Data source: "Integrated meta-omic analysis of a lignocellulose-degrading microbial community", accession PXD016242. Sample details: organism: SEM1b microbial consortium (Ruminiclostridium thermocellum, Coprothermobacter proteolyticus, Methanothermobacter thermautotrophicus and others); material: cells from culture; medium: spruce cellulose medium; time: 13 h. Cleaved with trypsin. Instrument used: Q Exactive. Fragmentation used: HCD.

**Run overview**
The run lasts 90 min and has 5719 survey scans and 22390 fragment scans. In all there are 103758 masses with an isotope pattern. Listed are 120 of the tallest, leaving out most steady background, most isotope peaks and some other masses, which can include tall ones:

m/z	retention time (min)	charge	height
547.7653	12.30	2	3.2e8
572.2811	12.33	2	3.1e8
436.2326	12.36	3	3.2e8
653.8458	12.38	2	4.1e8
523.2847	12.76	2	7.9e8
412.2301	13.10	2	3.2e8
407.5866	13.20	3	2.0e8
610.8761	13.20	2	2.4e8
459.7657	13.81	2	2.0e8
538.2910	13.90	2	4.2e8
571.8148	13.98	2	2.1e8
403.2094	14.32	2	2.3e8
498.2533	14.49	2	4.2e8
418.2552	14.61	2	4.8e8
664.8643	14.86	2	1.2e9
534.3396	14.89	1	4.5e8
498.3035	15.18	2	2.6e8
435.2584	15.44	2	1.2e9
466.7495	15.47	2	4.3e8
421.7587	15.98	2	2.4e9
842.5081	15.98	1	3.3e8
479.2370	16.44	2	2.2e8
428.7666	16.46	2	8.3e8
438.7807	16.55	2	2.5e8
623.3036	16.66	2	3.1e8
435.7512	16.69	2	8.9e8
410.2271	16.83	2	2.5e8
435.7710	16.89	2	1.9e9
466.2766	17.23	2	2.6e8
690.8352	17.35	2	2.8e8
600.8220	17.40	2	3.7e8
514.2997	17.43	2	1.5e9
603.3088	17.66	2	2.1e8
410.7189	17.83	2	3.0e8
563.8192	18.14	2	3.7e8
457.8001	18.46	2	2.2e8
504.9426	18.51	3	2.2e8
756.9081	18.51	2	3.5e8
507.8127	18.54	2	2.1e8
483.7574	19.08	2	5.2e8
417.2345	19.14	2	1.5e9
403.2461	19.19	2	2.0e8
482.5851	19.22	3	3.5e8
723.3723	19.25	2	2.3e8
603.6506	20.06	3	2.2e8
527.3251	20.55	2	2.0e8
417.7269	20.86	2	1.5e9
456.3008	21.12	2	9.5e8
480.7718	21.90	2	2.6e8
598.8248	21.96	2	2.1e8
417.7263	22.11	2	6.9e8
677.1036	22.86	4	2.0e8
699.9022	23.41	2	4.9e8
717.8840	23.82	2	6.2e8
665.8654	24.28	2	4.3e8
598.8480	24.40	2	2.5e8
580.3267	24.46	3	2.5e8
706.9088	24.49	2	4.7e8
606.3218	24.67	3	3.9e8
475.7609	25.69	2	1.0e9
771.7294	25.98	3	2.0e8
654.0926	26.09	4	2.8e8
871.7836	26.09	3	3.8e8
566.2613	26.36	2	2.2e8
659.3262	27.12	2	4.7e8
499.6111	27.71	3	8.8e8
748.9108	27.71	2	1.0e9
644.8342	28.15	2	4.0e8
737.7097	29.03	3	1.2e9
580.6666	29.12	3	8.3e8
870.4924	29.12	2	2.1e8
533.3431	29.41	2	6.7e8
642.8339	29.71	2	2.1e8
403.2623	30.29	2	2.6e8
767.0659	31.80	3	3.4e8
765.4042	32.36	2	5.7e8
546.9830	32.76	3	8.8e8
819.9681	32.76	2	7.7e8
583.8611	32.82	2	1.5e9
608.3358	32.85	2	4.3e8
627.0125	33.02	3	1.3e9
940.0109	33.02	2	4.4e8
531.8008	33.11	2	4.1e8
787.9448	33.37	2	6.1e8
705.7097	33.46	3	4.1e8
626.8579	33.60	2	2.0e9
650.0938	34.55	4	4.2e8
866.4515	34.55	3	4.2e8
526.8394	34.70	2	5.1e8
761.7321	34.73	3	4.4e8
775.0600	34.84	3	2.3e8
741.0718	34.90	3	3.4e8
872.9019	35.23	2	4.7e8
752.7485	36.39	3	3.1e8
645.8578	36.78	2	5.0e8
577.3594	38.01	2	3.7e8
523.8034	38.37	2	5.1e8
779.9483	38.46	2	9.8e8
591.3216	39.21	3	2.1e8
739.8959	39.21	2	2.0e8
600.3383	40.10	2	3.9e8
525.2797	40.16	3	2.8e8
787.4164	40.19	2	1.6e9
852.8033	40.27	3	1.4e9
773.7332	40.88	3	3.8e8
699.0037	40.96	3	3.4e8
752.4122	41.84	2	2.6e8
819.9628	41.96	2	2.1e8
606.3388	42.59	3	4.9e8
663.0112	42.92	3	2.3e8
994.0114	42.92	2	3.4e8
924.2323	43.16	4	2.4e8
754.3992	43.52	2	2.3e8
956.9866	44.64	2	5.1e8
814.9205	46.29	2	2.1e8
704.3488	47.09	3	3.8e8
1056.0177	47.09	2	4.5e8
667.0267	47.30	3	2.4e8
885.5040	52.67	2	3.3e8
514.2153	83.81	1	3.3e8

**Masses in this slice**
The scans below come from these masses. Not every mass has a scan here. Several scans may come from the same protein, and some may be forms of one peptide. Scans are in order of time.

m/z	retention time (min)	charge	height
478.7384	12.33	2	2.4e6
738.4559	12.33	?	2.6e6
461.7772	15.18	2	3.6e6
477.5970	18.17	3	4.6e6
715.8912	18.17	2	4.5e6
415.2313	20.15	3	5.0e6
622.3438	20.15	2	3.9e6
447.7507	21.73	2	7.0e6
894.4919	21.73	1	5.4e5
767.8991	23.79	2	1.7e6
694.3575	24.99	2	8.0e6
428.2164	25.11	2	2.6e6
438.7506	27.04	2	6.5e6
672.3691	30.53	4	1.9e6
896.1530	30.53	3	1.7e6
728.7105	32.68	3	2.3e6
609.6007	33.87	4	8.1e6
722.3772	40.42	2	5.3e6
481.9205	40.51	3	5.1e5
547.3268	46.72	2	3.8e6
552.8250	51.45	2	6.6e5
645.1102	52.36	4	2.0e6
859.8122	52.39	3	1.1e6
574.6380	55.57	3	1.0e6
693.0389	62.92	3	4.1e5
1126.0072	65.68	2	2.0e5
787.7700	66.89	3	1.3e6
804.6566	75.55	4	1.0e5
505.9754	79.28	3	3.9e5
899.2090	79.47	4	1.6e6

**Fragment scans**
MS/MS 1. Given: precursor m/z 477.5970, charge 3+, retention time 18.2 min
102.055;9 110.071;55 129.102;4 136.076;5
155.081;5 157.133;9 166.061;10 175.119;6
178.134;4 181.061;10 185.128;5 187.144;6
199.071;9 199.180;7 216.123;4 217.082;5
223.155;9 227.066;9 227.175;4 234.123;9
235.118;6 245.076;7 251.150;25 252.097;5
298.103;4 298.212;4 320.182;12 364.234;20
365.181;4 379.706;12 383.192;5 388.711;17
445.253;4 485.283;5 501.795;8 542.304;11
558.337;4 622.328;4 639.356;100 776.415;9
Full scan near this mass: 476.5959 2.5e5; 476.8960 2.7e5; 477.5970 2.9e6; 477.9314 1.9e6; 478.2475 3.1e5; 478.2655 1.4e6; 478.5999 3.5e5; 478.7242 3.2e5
Sequence: EDALILHPGPVNR [99%]
Peaks accounted for:
| m/z | ion |
|---|---|
| 175.119 | y1 +R |
| 485.283 | y4 +PVN |
| 542.304 | y5 +G |
| 639.356 | y6 +P |
| 320.182 | y6²⁺ |
| 776.415 | y7 +H |
| 388.711 | y7²⁺ |
| 445.253 | y8²⁺ +L |
| 501.795 | y9²⁺ +I |
| 558.337 | y10²⁺ +L |
| 245.076 | b2 +ED |
| 622.328 | y6-NH3 |
| 227.066 | b2-H2O |
| 298.103 | b3-H2O |
| 102.055 | a1 |
| 217.082 | a2 |
| 155.081 | internal PG |
| 157.133 | internal AL-CO |
| 185.128 | internal AL |
| 199.180 | internal LI-CO |
| 223.155 | internal LH-CO |
| 227.175 | internal LI |
| 235.118 | internal HP |
| 251.150 | internal LH |
| 298.212 | internal ALI |
| 364.234 | internal ILH |
| 110.071 | imm. H |

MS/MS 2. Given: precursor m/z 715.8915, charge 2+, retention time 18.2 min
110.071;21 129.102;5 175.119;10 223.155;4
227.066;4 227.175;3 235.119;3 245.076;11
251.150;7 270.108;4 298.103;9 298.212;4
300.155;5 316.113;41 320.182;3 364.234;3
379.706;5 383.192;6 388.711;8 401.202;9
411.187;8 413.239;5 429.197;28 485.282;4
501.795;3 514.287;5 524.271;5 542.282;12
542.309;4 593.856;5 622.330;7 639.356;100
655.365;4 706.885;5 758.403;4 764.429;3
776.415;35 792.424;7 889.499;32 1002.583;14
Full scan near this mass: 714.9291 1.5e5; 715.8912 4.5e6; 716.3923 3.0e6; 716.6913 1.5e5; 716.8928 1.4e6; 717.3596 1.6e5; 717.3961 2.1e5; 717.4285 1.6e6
The same neutral mass as scan 1, at another charge and at about the same time. The peaks in common include scan 1's y1, y4, y5, y6, y6²⁺, y7, y7²⁺ and y9²⁺.
Sequence: EDALILHPGPVNR [99%]
Peaks accounted for:
| m/z | ion |
|---|---|
| 175.119 | y1 +R |
| 485.282 | y4 +PVN |
| 542.309 | y5 +G |
| 639.356 | y6 +P |
| 320.182 | y6²⁺ |
| 776.415 | y7 +H |
| 388.711 | y7²⁺ |
| 889.499 | y8 +L |
| 1002.583 | y9 +I |
| 501.795 | y9²⁺ |
| 593.856 | y11²⁺ +AL |
| 245.076 | b2 +ED |
| 316.113 | b3 +A |
| 429.197 | b4 +L |
| 542.282 | b5 +I |
| 655.365 | b6 +L |
| 792.424 | b7 +H |
| 622.330 | y6-NH3 |
| 227.066 | b2-H2O |
| 298.103 | b3-H2O |
| 411.187 | b4-H2O |
| 524.271 | b5-H2O |
| 401.202 | a4 |
| 514.287 | a5 |
| 764.429 | a7 |
| 706.885 | prec-H2O²⁺ |
| 223.155 | internal LH-CO |
| 227.175 | internal LI |
| 235.119 | internal HP |
| 251.150 | internal LH |
| 298.212 | internal ALI |
| 300.155 | internal DAL |
| 364.234 | internal ILH |
| 413.239 | internal DALI |
| 110.071 | imm. H |

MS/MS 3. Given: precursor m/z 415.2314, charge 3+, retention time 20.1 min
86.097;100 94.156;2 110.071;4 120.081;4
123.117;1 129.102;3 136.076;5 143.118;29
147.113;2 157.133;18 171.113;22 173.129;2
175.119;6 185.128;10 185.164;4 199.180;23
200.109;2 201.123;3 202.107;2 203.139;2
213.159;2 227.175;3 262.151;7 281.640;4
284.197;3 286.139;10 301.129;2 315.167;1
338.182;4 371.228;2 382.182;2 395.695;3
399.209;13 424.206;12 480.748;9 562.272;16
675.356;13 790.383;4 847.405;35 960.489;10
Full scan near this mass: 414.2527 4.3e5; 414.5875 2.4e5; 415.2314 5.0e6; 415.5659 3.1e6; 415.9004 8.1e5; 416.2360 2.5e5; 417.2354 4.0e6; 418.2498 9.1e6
Sequence: VAIIGDIYHSR [99%]
Peaks accounted for:
| m/z | ion |
|---|---|
| 175.119 | y1 +R |
| 262.151 | y2 +S |
| 399.209 | y3 +H |
| 200.109 | y3²⁺ |
| 562.272 | y4 +Y |
| 281.640 | y4²⁺ |
| 675.356 | y5 +I |
| 338.182 | y5²⁺ |
| 790.383 | y6 +D |
| 395.695 | y6²⁺ |
| 847.405 | y7 +G |
| 424.206 | y7²⁺ |
| 960.489 | y8 +I |
| 480.748 | y8²⁺ |
| 171.113 | b2 +VA |
| 284.197 | b3 +I |
| 382.182 | y3-NH3 |
| 143.118 | a2 |
| 157.133 | internal AI-CO |
| 185.128 | internal AI |
| 199.180 | internal II-CO |
| 227.175 | internal II |
| 286.139 | internal IGD |
| 301.129 | internal YH |
| 86.097 | imm. L/I |
| 110.071 | imm. H |
| 136.076 | imm. Y |

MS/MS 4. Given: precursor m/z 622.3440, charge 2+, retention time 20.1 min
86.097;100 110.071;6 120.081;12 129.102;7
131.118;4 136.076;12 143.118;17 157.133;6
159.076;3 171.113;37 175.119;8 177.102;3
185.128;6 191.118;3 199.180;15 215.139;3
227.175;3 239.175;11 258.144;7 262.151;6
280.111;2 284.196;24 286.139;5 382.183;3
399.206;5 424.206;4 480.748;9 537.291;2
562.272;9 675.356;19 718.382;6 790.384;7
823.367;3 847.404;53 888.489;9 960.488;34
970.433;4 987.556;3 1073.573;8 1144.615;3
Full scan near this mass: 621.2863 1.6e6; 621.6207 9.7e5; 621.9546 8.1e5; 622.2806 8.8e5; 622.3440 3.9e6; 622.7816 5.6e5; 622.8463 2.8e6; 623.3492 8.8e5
Same neutral mass as scan 3, at another charge and at about the same time. Shared peaks include scan 3's y3, y4, y5, y6, y7, y7²⁺, y8 and y8²⁺.
Sequence: VAIIGDIYHSR [99%]
Peaks accounted for:
| m/z | ion |
|---|---|
| 175.119 | y1 +R |
| 262.151 | y2 +S |
| 399.206 | y3 +H |
| 562.272 | y4 +Y |
| 675.356 | y5 +I |
| 790.384 | y6 +D |
| 847.404 | y7 +G |
| 424.206 | y7²⁺ |
| 960.488 | y8 +I |
| 480.748 | y8²⁺ |
| 1073.573 | y9 +I |
| 537.291 | y9²⁺ |
| 1144.615 | y10 +A |
| 171.113 | b2 +VA |
| 284.196 | b3 +I |
| 382.183 | y3-NH3 |
| 143.118 | a2 |
| 157.133 | internal AI-CO |
| 185.128 | internal AI |
| 199.180 | internal II-CO |
| 227.175 | internal II |
| 286.139 | internal IGD |
| 86.097 | imm. L/I |
| 110.071 | imm. H |
| 136.076 | imm. Y |

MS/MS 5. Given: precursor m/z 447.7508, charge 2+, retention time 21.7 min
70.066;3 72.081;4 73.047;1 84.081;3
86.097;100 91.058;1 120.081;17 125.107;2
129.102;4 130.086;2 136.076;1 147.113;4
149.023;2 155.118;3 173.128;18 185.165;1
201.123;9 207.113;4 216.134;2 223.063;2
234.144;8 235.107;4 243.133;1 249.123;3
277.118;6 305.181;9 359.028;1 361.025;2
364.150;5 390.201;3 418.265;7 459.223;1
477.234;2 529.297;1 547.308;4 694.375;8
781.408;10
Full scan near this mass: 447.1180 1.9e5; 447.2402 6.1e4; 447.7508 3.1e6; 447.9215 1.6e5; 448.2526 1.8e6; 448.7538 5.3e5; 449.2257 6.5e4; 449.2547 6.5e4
Sequence: LSFELASK [99%]
Peaks accounted for:
| m/z | ion |
|---|---|
| 147.113 | y1 +K |
| 234.144 | y2 +S |
| 305.181 | y3 +A |
| 418.265 | y4 +L |
| 547.308 | y5 +E |
| 694.375 | y6 +F |
| 781.408 | y7 +S |
| 201.123 | b2 +LS |
| 477.234 | b4 +FE |
| 129.102 | y1-H2O |
| 130.086 | y1-NH3 |
| 216.134 | y2-H2O |
| 529.297 | y5-H2O |
| 459.223 | b4-H2O |
| 173.128 | a2 |
| 207.113 | internal SF-CO |
| 235.107 | internal SF |
| 243.133 | internal EL |
| 249.123 | internal FE-CO |
| 277.118 | internal FE |
| 364.150 | internal SFE |
| 390.201 | internal FEL |
| 84.081 | imm. K-NH3 |
| 86.097 | imm. L/I |
| 120.081 | imm. F |

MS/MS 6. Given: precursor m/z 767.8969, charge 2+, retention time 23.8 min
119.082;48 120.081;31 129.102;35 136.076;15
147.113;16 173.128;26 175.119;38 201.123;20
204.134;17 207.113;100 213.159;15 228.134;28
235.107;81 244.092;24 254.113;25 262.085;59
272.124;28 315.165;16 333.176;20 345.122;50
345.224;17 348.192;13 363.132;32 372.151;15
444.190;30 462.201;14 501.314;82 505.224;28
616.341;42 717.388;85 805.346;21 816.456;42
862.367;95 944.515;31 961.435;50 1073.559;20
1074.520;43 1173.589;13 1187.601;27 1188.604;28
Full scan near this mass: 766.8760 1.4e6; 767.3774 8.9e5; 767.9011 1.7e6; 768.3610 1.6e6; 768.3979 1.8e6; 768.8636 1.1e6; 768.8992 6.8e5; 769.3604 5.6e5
Sequence: SFINEQVTN[Deamidated]GVAVR [99%]
Peaks accounted for:
| m/z | ion |
|---|---|
| 175.119 | y1 +R |
| 345.224 | y3 +AV |
| 501.314 | y5 +GV |
| 616.341 | y6 +N[Deamidated] |
| 717.388 | y7 +T |
| 816.456 | y8 +V |
| 944.515 | y9 +Q |
| 1073.559 | y10 +E |
| 1187.601 | y11 +N |
| 235.107 | b2 +SF |
| 348.192 | b3 +I |
| 207.113 | a2 |
| 173.128 | internal VT-CO |
| 201.123 | internal VT |
| 228.134 | internal IN |
| 244.092 | internal NE |
| 272.124 | internal N[Deamidated]GV |
| 372.151 | internal NEQ |
| 120.081 | imm. F |
| 1188.604 | y11 isotope |

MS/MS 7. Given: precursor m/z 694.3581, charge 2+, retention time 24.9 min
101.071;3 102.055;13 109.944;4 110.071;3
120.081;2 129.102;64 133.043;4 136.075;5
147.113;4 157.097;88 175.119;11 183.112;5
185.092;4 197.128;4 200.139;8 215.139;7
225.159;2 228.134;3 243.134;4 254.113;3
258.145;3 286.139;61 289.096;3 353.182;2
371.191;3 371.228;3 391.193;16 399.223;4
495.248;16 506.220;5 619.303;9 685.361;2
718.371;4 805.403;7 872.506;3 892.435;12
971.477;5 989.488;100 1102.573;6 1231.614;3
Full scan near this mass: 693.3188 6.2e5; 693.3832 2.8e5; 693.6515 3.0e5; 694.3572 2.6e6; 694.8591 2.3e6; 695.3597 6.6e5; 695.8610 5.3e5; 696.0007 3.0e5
Sequence: GVELPSSVIDSER [99%]
Peaks accounted for:
| m/z | ion |
|---|---|
| 175.119 | y1 +R |
| 391.193 | y3 +SE |
| 506.220 | y4 +D |
| 619.303 | y5 +I |
| 718.371 | y6 +V |
| 805.403 | y7 +S |
| 892.435 | y8 +S |
| 989.488 | y9 +P |
| 495.248 | y9²⁺ |
| 1102.573 | y10 +L |
| 1231.614 | y11 +E |
| 157.097 | b2 +GV |
| 286.139 | b3 +E |
| 399.223 | b4 +L |
| 971.477 | y9-H2O |
| 129.102 | a2 |
| 258.145 | a3 |
| 371.228 | a4 |
| 185.092 | internal PS |
| 215.139 | internal EL-CO |
| 243.134 | internal EL |
| 371.191 | internal PSSV |
| 102.055 | imm. E |

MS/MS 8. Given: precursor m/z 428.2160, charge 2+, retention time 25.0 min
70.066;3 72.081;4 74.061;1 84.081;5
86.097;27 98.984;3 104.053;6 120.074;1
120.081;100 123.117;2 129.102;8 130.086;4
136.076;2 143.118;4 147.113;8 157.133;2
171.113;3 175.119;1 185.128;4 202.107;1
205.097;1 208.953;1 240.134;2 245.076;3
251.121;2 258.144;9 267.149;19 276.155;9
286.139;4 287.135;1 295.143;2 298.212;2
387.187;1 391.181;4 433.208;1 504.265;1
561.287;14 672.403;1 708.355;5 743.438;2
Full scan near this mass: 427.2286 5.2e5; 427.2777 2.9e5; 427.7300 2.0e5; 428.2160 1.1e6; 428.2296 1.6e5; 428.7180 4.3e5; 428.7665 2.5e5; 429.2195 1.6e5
Sequence: FFGLDEK [99%]
Peaks accounted for:
| m/z | ion |
|---|---|
| 147.113 | y1 +K |
| 276.155 | y2 +E |
| 391.181 | y3 +D |
| 504.265 | y4 +L |
| 561.287 | y5 +G |
| 708.355 | y6 +F |
| 295.143 | b2 +FF |
| 129.102 | y1-H2O |
| 130.086 | y1-NH3 |
| 258.144 | y2-H2O |
| 267.149 | a2 |
| 143.118 | internal GL-CO |
| 171.113 | internal GL |
| 205.097 | internal FG |
| 245.076 | internal DE |
| 286.139 | internal GLD |
| 433.208 | internal FGLD |
| 84.081 | imm. K-NH3 |
| 86.097 | imm. L/I |
| 120.081 | imm. F |

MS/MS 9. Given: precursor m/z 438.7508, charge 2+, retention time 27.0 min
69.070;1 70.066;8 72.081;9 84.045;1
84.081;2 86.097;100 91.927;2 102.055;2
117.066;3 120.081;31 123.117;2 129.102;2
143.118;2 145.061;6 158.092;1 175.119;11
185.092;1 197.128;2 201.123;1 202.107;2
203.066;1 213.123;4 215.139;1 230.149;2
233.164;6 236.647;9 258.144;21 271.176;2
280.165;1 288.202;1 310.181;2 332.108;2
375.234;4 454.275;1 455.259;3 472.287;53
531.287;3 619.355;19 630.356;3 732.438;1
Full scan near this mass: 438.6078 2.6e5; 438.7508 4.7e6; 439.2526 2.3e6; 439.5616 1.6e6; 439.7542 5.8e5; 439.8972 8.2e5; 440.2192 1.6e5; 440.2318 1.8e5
Sequence: SGLFPSLR [99%]
Peaks accounted for:
| m/z | ion |
|---|---|
| 175.119 | y1 +R |
| 288.202 | y2 +L |
| 375.234 | y3 +S |
| 472.287 | y4 +P |
| 236.647 | y4²⁺ |
| 619.355 | y5 +F |
| 310.181 | y5²⁺ |
| 732.438 | y6 +L |
| 145.061 | b2 +SG |
| 258.144 | b3 +L |
| 158.092 | y1-NH3 |
| 271.176 | y2-NH3 |
| 454.275 | y4-H2O |
| 455.259 | y4-NH3 |
| 117.066 | a2 |
| 230.149 | a3 |
| 185.092 | internal PS |
| 201.123 | internal SL |
| 70.066 | imm. P |
| 86.097 | imm. L/I |
| 120.081 | imm. F |

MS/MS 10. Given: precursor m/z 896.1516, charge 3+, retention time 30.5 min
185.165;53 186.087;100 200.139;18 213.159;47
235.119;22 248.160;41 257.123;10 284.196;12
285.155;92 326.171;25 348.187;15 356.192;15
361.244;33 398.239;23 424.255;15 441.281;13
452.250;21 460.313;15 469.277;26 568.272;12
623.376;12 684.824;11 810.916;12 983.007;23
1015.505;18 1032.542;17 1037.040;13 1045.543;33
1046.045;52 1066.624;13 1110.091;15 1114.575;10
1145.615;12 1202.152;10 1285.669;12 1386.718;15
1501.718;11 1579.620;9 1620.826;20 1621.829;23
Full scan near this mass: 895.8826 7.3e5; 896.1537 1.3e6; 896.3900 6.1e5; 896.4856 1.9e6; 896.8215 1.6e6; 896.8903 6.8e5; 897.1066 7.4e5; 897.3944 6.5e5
Sequence: GQVLAKPGTITPHTN[Deamidated]FTAEVYVLTK [95%]
Peaks accounted for:
| m/z | ion |
|---|---|
| 248.160 | y2 +TK |
| 361.244 | y3 +L |
| 460.313 | y4 +V |
| 623.376 | y5 +Y |
| 1285.669 | y11 |
| 1386.718 | y12 +T |
| 1620.826 | y14 +PH |
| 810.916 | y14²⁺ |
| 1045.543 | y19²⁺ |
| 186.087 | b2 +GQ |
| 285.155 | b3 +V |
| 398.239 | b4 +L |
| 469.277 | b5 +A |
| 1066.624 | b11 |
| 983.007 | b19²⁺ |
| 1032.542 | b20²⁺ +V |
| 452.250 | b5-NH3 |
| 441.281 | a5 |
| 185.165 | internal VL-CO |
| 200.139 | internal AK |
| 213.159 | internal VL |
| 235.119 | internal PH |
| 284.196 | internal VLA |
| 1046.045 | y19²⁺ isotope |
| 1621.829 | y14 isotope |

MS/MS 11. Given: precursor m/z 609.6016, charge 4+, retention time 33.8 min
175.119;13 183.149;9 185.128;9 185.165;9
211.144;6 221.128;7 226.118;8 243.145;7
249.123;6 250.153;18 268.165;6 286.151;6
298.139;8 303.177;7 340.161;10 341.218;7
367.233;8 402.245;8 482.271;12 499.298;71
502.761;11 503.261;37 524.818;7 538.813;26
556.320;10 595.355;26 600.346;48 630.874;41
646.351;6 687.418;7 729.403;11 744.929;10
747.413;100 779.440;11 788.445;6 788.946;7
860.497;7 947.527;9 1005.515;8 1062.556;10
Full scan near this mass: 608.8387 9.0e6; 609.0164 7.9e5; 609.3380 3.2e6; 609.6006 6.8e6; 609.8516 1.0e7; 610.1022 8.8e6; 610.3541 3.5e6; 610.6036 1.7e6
Sequence: unidentified

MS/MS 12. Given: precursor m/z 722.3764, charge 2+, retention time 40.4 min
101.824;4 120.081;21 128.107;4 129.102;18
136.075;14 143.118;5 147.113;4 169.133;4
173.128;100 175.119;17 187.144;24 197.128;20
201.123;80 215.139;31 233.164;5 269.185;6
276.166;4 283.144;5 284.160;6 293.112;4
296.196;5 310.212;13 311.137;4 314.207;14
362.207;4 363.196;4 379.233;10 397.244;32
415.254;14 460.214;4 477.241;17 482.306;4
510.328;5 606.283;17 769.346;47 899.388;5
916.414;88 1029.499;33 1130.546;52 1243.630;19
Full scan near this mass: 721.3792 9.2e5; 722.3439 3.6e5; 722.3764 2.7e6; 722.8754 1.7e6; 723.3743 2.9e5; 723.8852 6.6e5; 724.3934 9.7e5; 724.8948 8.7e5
Sequence: SIITLFYENSTR [99%]
Peaks accounted for:
| m/z | ion |
|---|---|
| 175.119 | y1 +R |
| 276.166 | y2 +T |
| 363.196 | y3 +S |
| 477.241 | y4 +N |
| 606.283 | y5 +E |
| 769.346 | y6 +Y |
| 916.414 | y7 +F |
| 1029.499 | y8 +L |
| 1130.546 | y9 +T |
| 1243.630 | y10 +I |
| 201.123 | b2 +SI |
| 314.207 | b3 +I |
| 415.254 | b4 +T |
| 460.214 | y4-NH3 |
| 899.388 | y7-NH3 |
| 296.196 | b3-H2O |
| 397.244 | b4-H2O |
| 510.328 | b5-H2O |
| 173.128 | a2 |
| 187.144 | internal IT-CO |
| 197.128 | internal IT-H2O |
| 215.139 | internal IT |
| 283.144 | internal FY-CO |
| 293.112 | internal YE |
| 311.137 | internal FY |
| 362.207 | internal TLF |
| 120.081 | imm. F |
| 136.075 | imm. Y |

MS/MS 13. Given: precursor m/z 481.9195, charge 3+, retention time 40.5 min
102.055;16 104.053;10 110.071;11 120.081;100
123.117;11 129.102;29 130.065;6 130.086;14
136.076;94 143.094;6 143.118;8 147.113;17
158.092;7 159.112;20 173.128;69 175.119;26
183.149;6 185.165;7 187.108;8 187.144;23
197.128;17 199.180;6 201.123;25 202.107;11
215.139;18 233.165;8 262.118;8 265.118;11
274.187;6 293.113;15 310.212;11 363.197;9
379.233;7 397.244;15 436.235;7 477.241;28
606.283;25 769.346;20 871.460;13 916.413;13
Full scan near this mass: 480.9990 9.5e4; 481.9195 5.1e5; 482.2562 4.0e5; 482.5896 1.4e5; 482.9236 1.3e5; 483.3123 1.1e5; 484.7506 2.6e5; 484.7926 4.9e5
The same neutral mass as scan 12, at another charge and at about the same time. Shared peaks include that scan's b2, y1, y3, y4, y5, y6 and y7.
Sequence: SIITLFYENSTR [99%]
Peaks accounted for:
| m/z | ion |
|---|---|
| 175.119 | y1 +R |
| 363.197 | y3 +ST |
| 477.241 | y4 +N |
| 606.283 | y5 +E |
| 769.346 | y6 +Y |
| 916.413 | y7 +F |
| 201.123 | b2 +SI |
| 158.092 | y1-NH3 |
| 397.244 | b4-H2O |
| 173.128 | a2 |
| 187.144 | internal IT-CO |
| 197.128 | internal IT-H2O |
| 215.139 | internal IT |
| 265.118 | internal YE-CO |
| 293.113 | internal YE |
| 102.055 | imm. E |
| 120.081 | imm. F |
| 136.076 | imm. Y |

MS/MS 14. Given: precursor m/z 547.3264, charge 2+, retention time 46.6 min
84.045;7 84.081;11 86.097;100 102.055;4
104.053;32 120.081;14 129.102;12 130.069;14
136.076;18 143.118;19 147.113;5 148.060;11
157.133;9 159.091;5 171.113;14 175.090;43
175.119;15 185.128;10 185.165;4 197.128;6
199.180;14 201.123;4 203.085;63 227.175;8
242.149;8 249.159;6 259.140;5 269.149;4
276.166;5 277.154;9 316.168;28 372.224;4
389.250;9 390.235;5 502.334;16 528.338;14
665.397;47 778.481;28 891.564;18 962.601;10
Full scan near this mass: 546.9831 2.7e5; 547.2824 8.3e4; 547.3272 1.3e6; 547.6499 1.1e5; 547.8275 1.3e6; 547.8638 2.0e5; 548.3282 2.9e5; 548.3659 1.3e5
Sequence: MALLYLLTR [99%]
Peaks accounted for:
| m/z | ion |
|---|---|
| 175.119 | y1 +R |
| 276.166 | y2 +T |
| 389.250 | y3 +L |
| 502.334 | y4 +L |
| 665.397 | y5 +Y |
| 778.481 | y6 +L |
| 891.564 | y7 +L |
| 962.601 | y8 +A |
| 203.085 | b2 +MA |
| 316.168 | b3 +L |
| 259.140 | y2-NH3 |
| 372.224 | y3-NH3 |
| 175.090 | a2 |
| 157.133 | internal AL-CO |
| 185.128 | internal AL |
| 199.180 | internal LL-CO |
| 227.175 | internal LL |
| 249.159 | internal LY-CO |
| 277.154 | internal LY |
| 390.235 | internal LLY |
| 86.097 | imm. L/I |
| 104.053 | imm. M |
| 136.076 | imm. Y |

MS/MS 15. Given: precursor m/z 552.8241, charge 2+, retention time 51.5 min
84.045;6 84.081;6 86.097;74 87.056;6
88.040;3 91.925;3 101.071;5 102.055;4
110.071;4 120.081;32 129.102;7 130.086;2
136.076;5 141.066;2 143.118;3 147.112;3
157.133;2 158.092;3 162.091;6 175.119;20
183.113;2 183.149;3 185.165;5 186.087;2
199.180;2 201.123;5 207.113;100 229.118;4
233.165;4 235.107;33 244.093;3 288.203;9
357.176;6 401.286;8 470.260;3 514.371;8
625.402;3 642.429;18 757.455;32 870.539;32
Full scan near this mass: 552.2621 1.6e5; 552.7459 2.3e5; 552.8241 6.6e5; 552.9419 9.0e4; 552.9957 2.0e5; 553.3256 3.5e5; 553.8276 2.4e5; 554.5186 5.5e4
Sequence: SFLDQLLLR [99%]
Peaks accounted for:
| m/z | ion |
|---|---|
| 175.119 | y1 +R |
| 288.203 | y2 +L |
| 401.286 | y3 +L |
| 514.371 | y4 +L |
| 642.429 | y5 +Q |
| 757.455 | y6 +D |
| 870.539 | y7 +L |
| 235.107 | b2 +SF |
| 158.092 | y1-NH3 |
| 625.402 | y5-NH3 |
| 207.113 | a2 |
| 201.123 | internal LD-CO |
| 229.118 | internal LD |
| 244.093 | internal DQ |
| 357.176 | internal LDQ |
| 470.260 | internal LDQL |
| 84.045 | imm. Q-NH3 |
| 86.097 | imm. L/I |
| 88.040 | imm. D |
| 101.071 | imm. Q |
| 120.081 | imm. F |

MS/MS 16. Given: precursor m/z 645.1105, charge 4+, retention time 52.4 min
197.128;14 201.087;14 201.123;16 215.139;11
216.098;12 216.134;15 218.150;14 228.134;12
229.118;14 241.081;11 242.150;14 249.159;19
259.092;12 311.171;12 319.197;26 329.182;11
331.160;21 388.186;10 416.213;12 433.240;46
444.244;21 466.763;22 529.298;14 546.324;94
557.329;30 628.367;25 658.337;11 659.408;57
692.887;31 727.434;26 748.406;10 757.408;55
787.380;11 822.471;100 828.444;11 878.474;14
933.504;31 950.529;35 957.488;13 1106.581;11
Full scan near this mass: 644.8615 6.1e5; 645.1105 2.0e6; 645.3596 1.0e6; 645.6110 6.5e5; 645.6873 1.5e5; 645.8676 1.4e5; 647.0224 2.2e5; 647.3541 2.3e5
Sequence: SKDLLGLKDLTAEEIQYILNTAK with an M+1 precursor [99%]
Peaks accounted for:
| m/z | ion |
|---|---|
| 218.150 | y2 +AK |
| 319.197 | y3 +T |
| 433.240 | y4 +N |
| 546.324 | y5 +L |
| 659.408 | y6 +I |
| 822.471 | y7 +Y |
| 950.529 | y8 +Q |
| 216.134 | b2 +SK |
| 331.160 | b3 +D |
| 444.244 | b4 +L |
| 557.329 | b5 +L |
| 727.434 | b7 +GL |
| 628.367 | b12²⁺ |
| 692.887 | b13²⁺ +E |
| 757.408 | b14²⁺ +E |
| 201.123 | y2-NH3 |
| 416.213 | y4-NH3 |
| 529.298 | y5-NH3 |
| 933.504 | y8-NH3 |
| 466.763 | y8-H2O²⁺ |
| 748.406 | b14-H2O²⁺ |
| 197.128 | internal LT-H2O |
| 201.087 | internal AE |
| 215.139 | internal LT |
| 216.098 | internal NT |
| 228.134 | internal LN |
| 229.118 | internal DL |
| 241.081 | internal EE-H2O |
| 242.150 | internal IQ |
| 259.092 | internal EE |
| 311.171 | internal LNT-H2O |
| 329.182 | internal LNT |

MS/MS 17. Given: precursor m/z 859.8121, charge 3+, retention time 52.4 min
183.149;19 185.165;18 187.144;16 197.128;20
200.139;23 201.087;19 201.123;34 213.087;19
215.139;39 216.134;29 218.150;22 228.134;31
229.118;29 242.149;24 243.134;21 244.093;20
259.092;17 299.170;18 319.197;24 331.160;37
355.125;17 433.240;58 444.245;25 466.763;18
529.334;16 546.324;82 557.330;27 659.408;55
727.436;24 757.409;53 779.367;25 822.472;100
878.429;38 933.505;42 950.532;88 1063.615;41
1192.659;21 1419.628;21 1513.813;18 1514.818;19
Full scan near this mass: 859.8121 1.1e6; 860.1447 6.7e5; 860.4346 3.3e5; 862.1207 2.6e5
Sequence: SKDLLGLKDLTAEEIQYILNTAK with an M+1 precursor [99%]
Peaks accounted for:
| m/z | ion |
|---|---|
| 218.150 | y2 +AK |
| 319.197 | y3 +T |
| 433.240 | y4 +N |
| 546.324 | y5 +L |
| 659.408 | y6 +I |
| 822.472 | y7 +Y |
| 950.532 | y8 +Q |
| 1063.615 | y9 +I |
| 1192.659 | y10 +E |
| 216.134 | b2 +SK |
| 331.160 | b3 +D |
| 444.245 | b4 +L |
| 557.330 | b5 +L |
| 727.436 | b7 +GL |
| 1513.813 | b14 |
| 757.409 | b14²⁺ |
| 200.139 | y2-H2O |
| 201.123 | y2-NH3 |
| 933.505 | y8-NH3 |
| 466.763 | y8-H2O²⁺ |
| 529.334 | a5 |
| 187.144 | internal LT-CO |
| 197.128 | internal LT-H2O |
| 201.087 | internal AE |
| 215.139 | internal LT |
| 228.134 | internal LN |
| 229.118 | internal DL |
| 242.149 | internal IQ |
| 243.134 | internal EI |
| 259.092 | internal EE |
| 1514.818 | b14 isotope |

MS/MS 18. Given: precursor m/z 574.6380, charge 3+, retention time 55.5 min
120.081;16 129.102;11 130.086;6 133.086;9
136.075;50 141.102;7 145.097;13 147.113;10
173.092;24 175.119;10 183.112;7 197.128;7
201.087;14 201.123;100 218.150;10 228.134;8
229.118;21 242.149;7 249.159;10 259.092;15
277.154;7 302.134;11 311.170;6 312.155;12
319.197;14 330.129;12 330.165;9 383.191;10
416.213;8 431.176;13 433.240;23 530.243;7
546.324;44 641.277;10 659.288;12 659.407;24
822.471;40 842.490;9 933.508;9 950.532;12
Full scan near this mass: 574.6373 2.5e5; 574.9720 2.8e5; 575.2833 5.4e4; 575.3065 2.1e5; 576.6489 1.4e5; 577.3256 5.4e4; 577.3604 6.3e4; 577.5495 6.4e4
Sequence: DLTAEEIQYILNTAK [99%]
Peaks accounted for:
| m/z | ion |
|---|---|
| 147.113 | y1 +K |
| 218.150 | y2 +A |
| 319.197 | y3 +T |
| 433.240 | y4 +N |
| 546.324 | y5 +L |
| 659.407 | y6 +I |
| 822.471 | y7 +Y |
| 950.532 | y8 +Q |
| 229.118 | b2 +DL |
| 330.165 | b3 +T |
| 530.243 | b5 +AE |
| 659.288 | b6 +E |
| 129.102 | y1-H2O |
| 130.086 | y1-NH3 |
| 416.213 | y4-NH3 |
| 933.508 | y8-NH3 |
| 312.155 | b3-H2O |
| 383.191 | b4-H2O |
| 641.277 | b6-H2O |
| 201.123 | a2 |
| 145.097 | internal TA-CO |
| 173.092 | internal TA |
| 201.087 | internal AE |
| 228.134 | internal LN |
| 242.149 | internal IQ |
| 249.159 | internal YI-CO |
| 259.092 | internal EE |
| 277.154 | internal YI |
| 302.134 | internal TAE |
| 330.129 | internal AEE |
| 431.176 | internal TAEE |
| 136.075 | imm. Y |

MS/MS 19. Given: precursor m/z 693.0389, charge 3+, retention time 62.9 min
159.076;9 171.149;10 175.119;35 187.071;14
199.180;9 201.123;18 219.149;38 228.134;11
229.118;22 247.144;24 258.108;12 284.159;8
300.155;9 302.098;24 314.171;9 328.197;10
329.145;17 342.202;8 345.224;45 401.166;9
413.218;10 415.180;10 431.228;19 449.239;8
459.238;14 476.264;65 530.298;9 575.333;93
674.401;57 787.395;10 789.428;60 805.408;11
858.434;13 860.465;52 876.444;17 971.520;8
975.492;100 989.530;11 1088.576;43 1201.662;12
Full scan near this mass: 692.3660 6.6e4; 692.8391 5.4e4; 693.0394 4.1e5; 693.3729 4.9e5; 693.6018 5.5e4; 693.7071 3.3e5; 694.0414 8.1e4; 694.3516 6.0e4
Sequence: VFTTVQEALIDADVVMGLR [99%]
Peaks accounted for:
| m/z | ion |
|---|---|
| 175.119 | y1 +R |
| 345.224 | y3 +GL |
| 476.264 | y4 +M |
| 575.333 | y5 +V |
| 674.401 | y6 +V |
| 789.428 | y7 +D |
| 860.465 | y8 +A |
| 975.492 | y9 +D |
| 1088.576 | y10 +I |
| 1201.662 | y11 +L |
| 247.144 | b2 +VF |
| 449.239 | b4 +TT |
| 805.408 | b7 +VQE |
| 876.444 | b8 +A |
| 989.530 | b9 +L |
| 328.197 | y3-NH3 |
| 459.238 | y4-NH3 |
| 431.228 | b4-H2O |
| 530.298 | b5-H2O |
| 787.395 | b7-H2O |
| 858.434 | b8-H2O |
| 971.520 | b9-H2O |
| 219.149 | a2 |
| 159.076 | internal DA-CO |
| 187.071 | internal DA |
| 201.123 | internal TV |
| 228.134 | internal VQ |
| 229.118 | internal ID |
| 258.108 | internal QE |
| 300.155 | internal IDA |
| 302.098 | internal DAD |
| 314.171 | internal EAL |
| 329.145 | internal QEA |
| 342.202 | internal LID |
| 401.166 | internal DADV |
| 415.180 | internal IDAD |

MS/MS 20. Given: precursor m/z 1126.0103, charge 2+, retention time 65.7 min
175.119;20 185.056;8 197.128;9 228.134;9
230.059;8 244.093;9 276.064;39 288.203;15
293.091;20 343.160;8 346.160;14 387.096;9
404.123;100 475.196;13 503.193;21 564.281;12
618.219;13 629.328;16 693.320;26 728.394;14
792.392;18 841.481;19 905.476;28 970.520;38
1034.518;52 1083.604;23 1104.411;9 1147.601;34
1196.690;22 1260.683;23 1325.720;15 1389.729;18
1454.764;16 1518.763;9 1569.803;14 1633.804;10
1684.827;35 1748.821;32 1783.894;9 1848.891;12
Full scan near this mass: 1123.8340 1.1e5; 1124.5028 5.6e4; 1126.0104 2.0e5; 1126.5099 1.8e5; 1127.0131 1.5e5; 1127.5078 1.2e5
Sequence: C[Carbamidomethyl]DQVDDEELIELVEM[Oxidation]E[Methyl]VR [65%]
Peaks accounted for:
| m/z | ion |
|---|---|
| 175.119 | y1 +R |
| 564.281 | y4 +M[Oxidation]E[Methyl]V |
| 693.320 | y5 +E |
| 792.392 | y6 +V |
| 905.476 | y7 +L |
| 1034.518 | y8 +E |
| 1147.601 | y9 +I |
| 1260.683 | y10 +L |
| 1389.729 | y11 +E |
| 1518.763 | y12 +E |
| 1633.804 | y13 +D |
| 1748.821 | y14 +D |
| 276.064 | b2 +C[Carbamidomethyl]D |
| 404.123 | b3 +Q |
| 503.193 | b4 +V |
| 618.219 | b5 +D |
| 1104.411 | b9 |
| 629.328 | y5-CH4SO |
| 728.394 | y6-CH4SO |
| 841.481 | y7-CH4SO |
| 970.520 | y8-CH4SO |
| 1083.604 | y9-CH4SO |
| 1196.690 | y10-CH4SO |
| 1454.764 | y12-CH4SO |
| 1569.803 | y13-CH4SO |
| 1684.827 | y14-CH4SO |
| 1783.894 | y15-CH4SO |
| 387.096 | b3-NH3 |
| 475.196 | a4 |
| 228.134 | internal QV |
| 244.093 | internal DQ |
| 343.160 | internal DQV |

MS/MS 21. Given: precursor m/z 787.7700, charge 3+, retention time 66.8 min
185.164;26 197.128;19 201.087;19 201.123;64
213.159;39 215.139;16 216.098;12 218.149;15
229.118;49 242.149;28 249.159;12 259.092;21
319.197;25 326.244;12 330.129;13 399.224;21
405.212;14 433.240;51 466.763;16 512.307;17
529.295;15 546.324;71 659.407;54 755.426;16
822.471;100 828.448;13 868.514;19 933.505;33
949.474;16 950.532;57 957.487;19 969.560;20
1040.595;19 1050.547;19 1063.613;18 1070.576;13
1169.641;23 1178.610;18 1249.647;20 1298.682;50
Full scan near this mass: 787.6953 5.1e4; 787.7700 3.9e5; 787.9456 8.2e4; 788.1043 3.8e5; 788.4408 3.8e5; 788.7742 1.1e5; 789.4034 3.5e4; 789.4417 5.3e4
Relative to scan 18, this peptide measures about 639.40 Da heavier. The peaks in common include that scan's b2, y2, y3, y4, y5, y6, y7 and y8. Shifted by that mass: that scan's b3 to 969.560 (b9 here), b5 to 1169.641 (b11 here), b6 to 1298.682 (b12 here).
Sequence: DLLGLKDLTAEEIQYILNTAK [99%]
Peaks accounted for:
| m/z | ion |
|---|---|
| 218.149 | y2 +AK |
| 319.197 | y3 +T |
| 433.240 | y4 +N |
| 546.324 | y5 +L |
| 659.407 | y6 +I |
| 822.471 | y7 +Y |
| 950.532 | y8 +Q |
| 1063.613 | y9 +I |
| 229.118 | b2 +DL |
| 399.224 | b4 +LG |
| 512.307 | b5 +L |
| 755.426 | b7 +KD |
| 868.514 | b8 +L |
| 969.560 | b9 +T |
| 1040.595 | b10 +A |
| 1169.641 | b11 +E |
| 1298.682 | b12 +E |
| 529.295 | y5-NH3 |
| 933.505 | y8-NH3 |
| 466.763 | y8-H2O²⁺ |
| 201.123 | a2 |
| 197.128 | internal LT-H2O |
| 201.087 | internal AE |
| 215.139 | internal LT |
| 216.098 | internal NT |
| 242.149 | internal IQ |
| 259.092 | internal EE |
| 330.129 | internal AEE |
| 405.212 | internal IQY |

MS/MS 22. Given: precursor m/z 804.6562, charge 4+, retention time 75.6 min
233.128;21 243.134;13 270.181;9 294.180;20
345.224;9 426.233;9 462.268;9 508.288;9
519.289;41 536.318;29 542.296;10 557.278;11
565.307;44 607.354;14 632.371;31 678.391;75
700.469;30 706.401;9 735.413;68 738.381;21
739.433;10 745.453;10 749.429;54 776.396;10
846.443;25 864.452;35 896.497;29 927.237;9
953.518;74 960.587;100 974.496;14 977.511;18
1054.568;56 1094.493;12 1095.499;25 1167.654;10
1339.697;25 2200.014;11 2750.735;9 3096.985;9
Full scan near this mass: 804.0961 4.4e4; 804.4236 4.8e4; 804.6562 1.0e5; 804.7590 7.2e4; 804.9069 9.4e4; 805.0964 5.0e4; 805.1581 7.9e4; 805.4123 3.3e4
Sequence: no reliable match

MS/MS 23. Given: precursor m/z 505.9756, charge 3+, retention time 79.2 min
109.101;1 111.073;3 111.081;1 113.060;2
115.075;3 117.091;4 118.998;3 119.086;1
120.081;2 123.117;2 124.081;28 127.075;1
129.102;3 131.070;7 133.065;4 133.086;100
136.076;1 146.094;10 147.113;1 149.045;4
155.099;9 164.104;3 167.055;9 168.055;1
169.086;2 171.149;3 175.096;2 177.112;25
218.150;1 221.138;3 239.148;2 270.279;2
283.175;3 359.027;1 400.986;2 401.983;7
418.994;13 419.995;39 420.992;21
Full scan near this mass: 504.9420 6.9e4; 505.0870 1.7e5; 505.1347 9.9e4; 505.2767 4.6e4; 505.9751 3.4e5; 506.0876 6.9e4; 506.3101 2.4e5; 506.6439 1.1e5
Sequence: unknown

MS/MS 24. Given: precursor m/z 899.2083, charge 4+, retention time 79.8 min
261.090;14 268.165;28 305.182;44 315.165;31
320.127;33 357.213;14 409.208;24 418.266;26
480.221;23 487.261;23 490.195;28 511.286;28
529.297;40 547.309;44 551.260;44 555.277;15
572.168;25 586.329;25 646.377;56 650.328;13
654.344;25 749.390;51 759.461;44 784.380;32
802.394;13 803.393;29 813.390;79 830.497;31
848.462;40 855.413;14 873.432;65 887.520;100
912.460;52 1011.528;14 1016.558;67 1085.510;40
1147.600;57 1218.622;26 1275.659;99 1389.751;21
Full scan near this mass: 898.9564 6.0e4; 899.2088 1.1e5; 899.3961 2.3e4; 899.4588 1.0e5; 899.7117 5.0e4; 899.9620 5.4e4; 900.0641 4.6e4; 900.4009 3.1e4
Sequence: not identified

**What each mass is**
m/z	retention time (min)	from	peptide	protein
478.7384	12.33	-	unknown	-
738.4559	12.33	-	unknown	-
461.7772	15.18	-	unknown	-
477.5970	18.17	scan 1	EDALILHPGPVNR	pyrB
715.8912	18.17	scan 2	EDALILHPGPVNR	pyrB
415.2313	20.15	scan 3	VAIIGDIYHSR	pyrB
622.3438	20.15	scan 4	VAIIGDIYHSR	pyrB
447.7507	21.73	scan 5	LSFELASK	pyrB
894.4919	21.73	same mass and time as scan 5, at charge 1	LSFELASK	pyrB
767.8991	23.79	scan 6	SFINEQVTN[Deamidated]GVAVR	pyrB
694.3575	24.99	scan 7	GVELPSSVIDSER	pyrB
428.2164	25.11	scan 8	FFGLDEK	pyrB
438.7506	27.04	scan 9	SGLFPSLR	pyrB
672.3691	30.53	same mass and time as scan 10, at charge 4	GQVLAKPGTITPHTN[Deamidated]FTAEVYVLTK	tuf
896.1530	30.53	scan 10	GQVLAKPGTITPHTN[Deamidated]FTAEVYVLTK	tuf
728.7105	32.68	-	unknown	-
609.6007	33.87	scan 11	unknown	-
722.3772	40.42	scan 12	SIITLFYENSTR	pyrB
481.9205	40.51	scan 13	SIITLFYENSTR	pyrB
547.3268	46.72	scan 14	MALLYLLTR	pyrB
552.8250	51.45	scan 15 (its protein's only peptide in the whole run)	SFLDQLLLR	Hydrolase, carbon-nitrogen family (B5YA30) (rests on one peptide)
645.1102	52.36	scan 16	SKDLLGLKDLTAEEIQYILNTAK with an M+1 precursor	pyrB
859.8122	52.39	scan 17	SKDLLGLKDLTAEEIQYILNTAK with an M+1 precursor	pyrB
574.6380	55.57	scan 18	DLTAEEIQYILNTAK	pyrB
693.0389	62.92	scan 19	VFTTVQEALIDADVVMGLR	pyrB
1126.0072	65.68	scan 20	C[Carbamidomethyl]DQVDDEELIELVEM[Oxidation]E[Methyl]VR (uncertain)	tuf, if the peptide is right
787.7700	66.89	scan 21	DLLGLKDLTAEEIQYILNTAK	pyrB
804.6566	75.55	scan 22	unknown	-
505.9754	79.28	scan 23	unknown	-
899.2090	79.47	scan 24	unknown	-

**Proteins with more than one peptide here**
- Scans 1, 2, 3, 4, 5, 6, 7, 8, 9, 12, 13, 14, 16, 17, 18, 19 and 21: 13 peptides of Aspartate carbamoyltransferase catalytic subunit (pyrB, A3DE08, Acetivibrio thermocellus). These scans cover residues 5-27, 47-58, 61-68, 159-169, 205-223, 231-238, 243-249 and 256-304 of its 312 residues.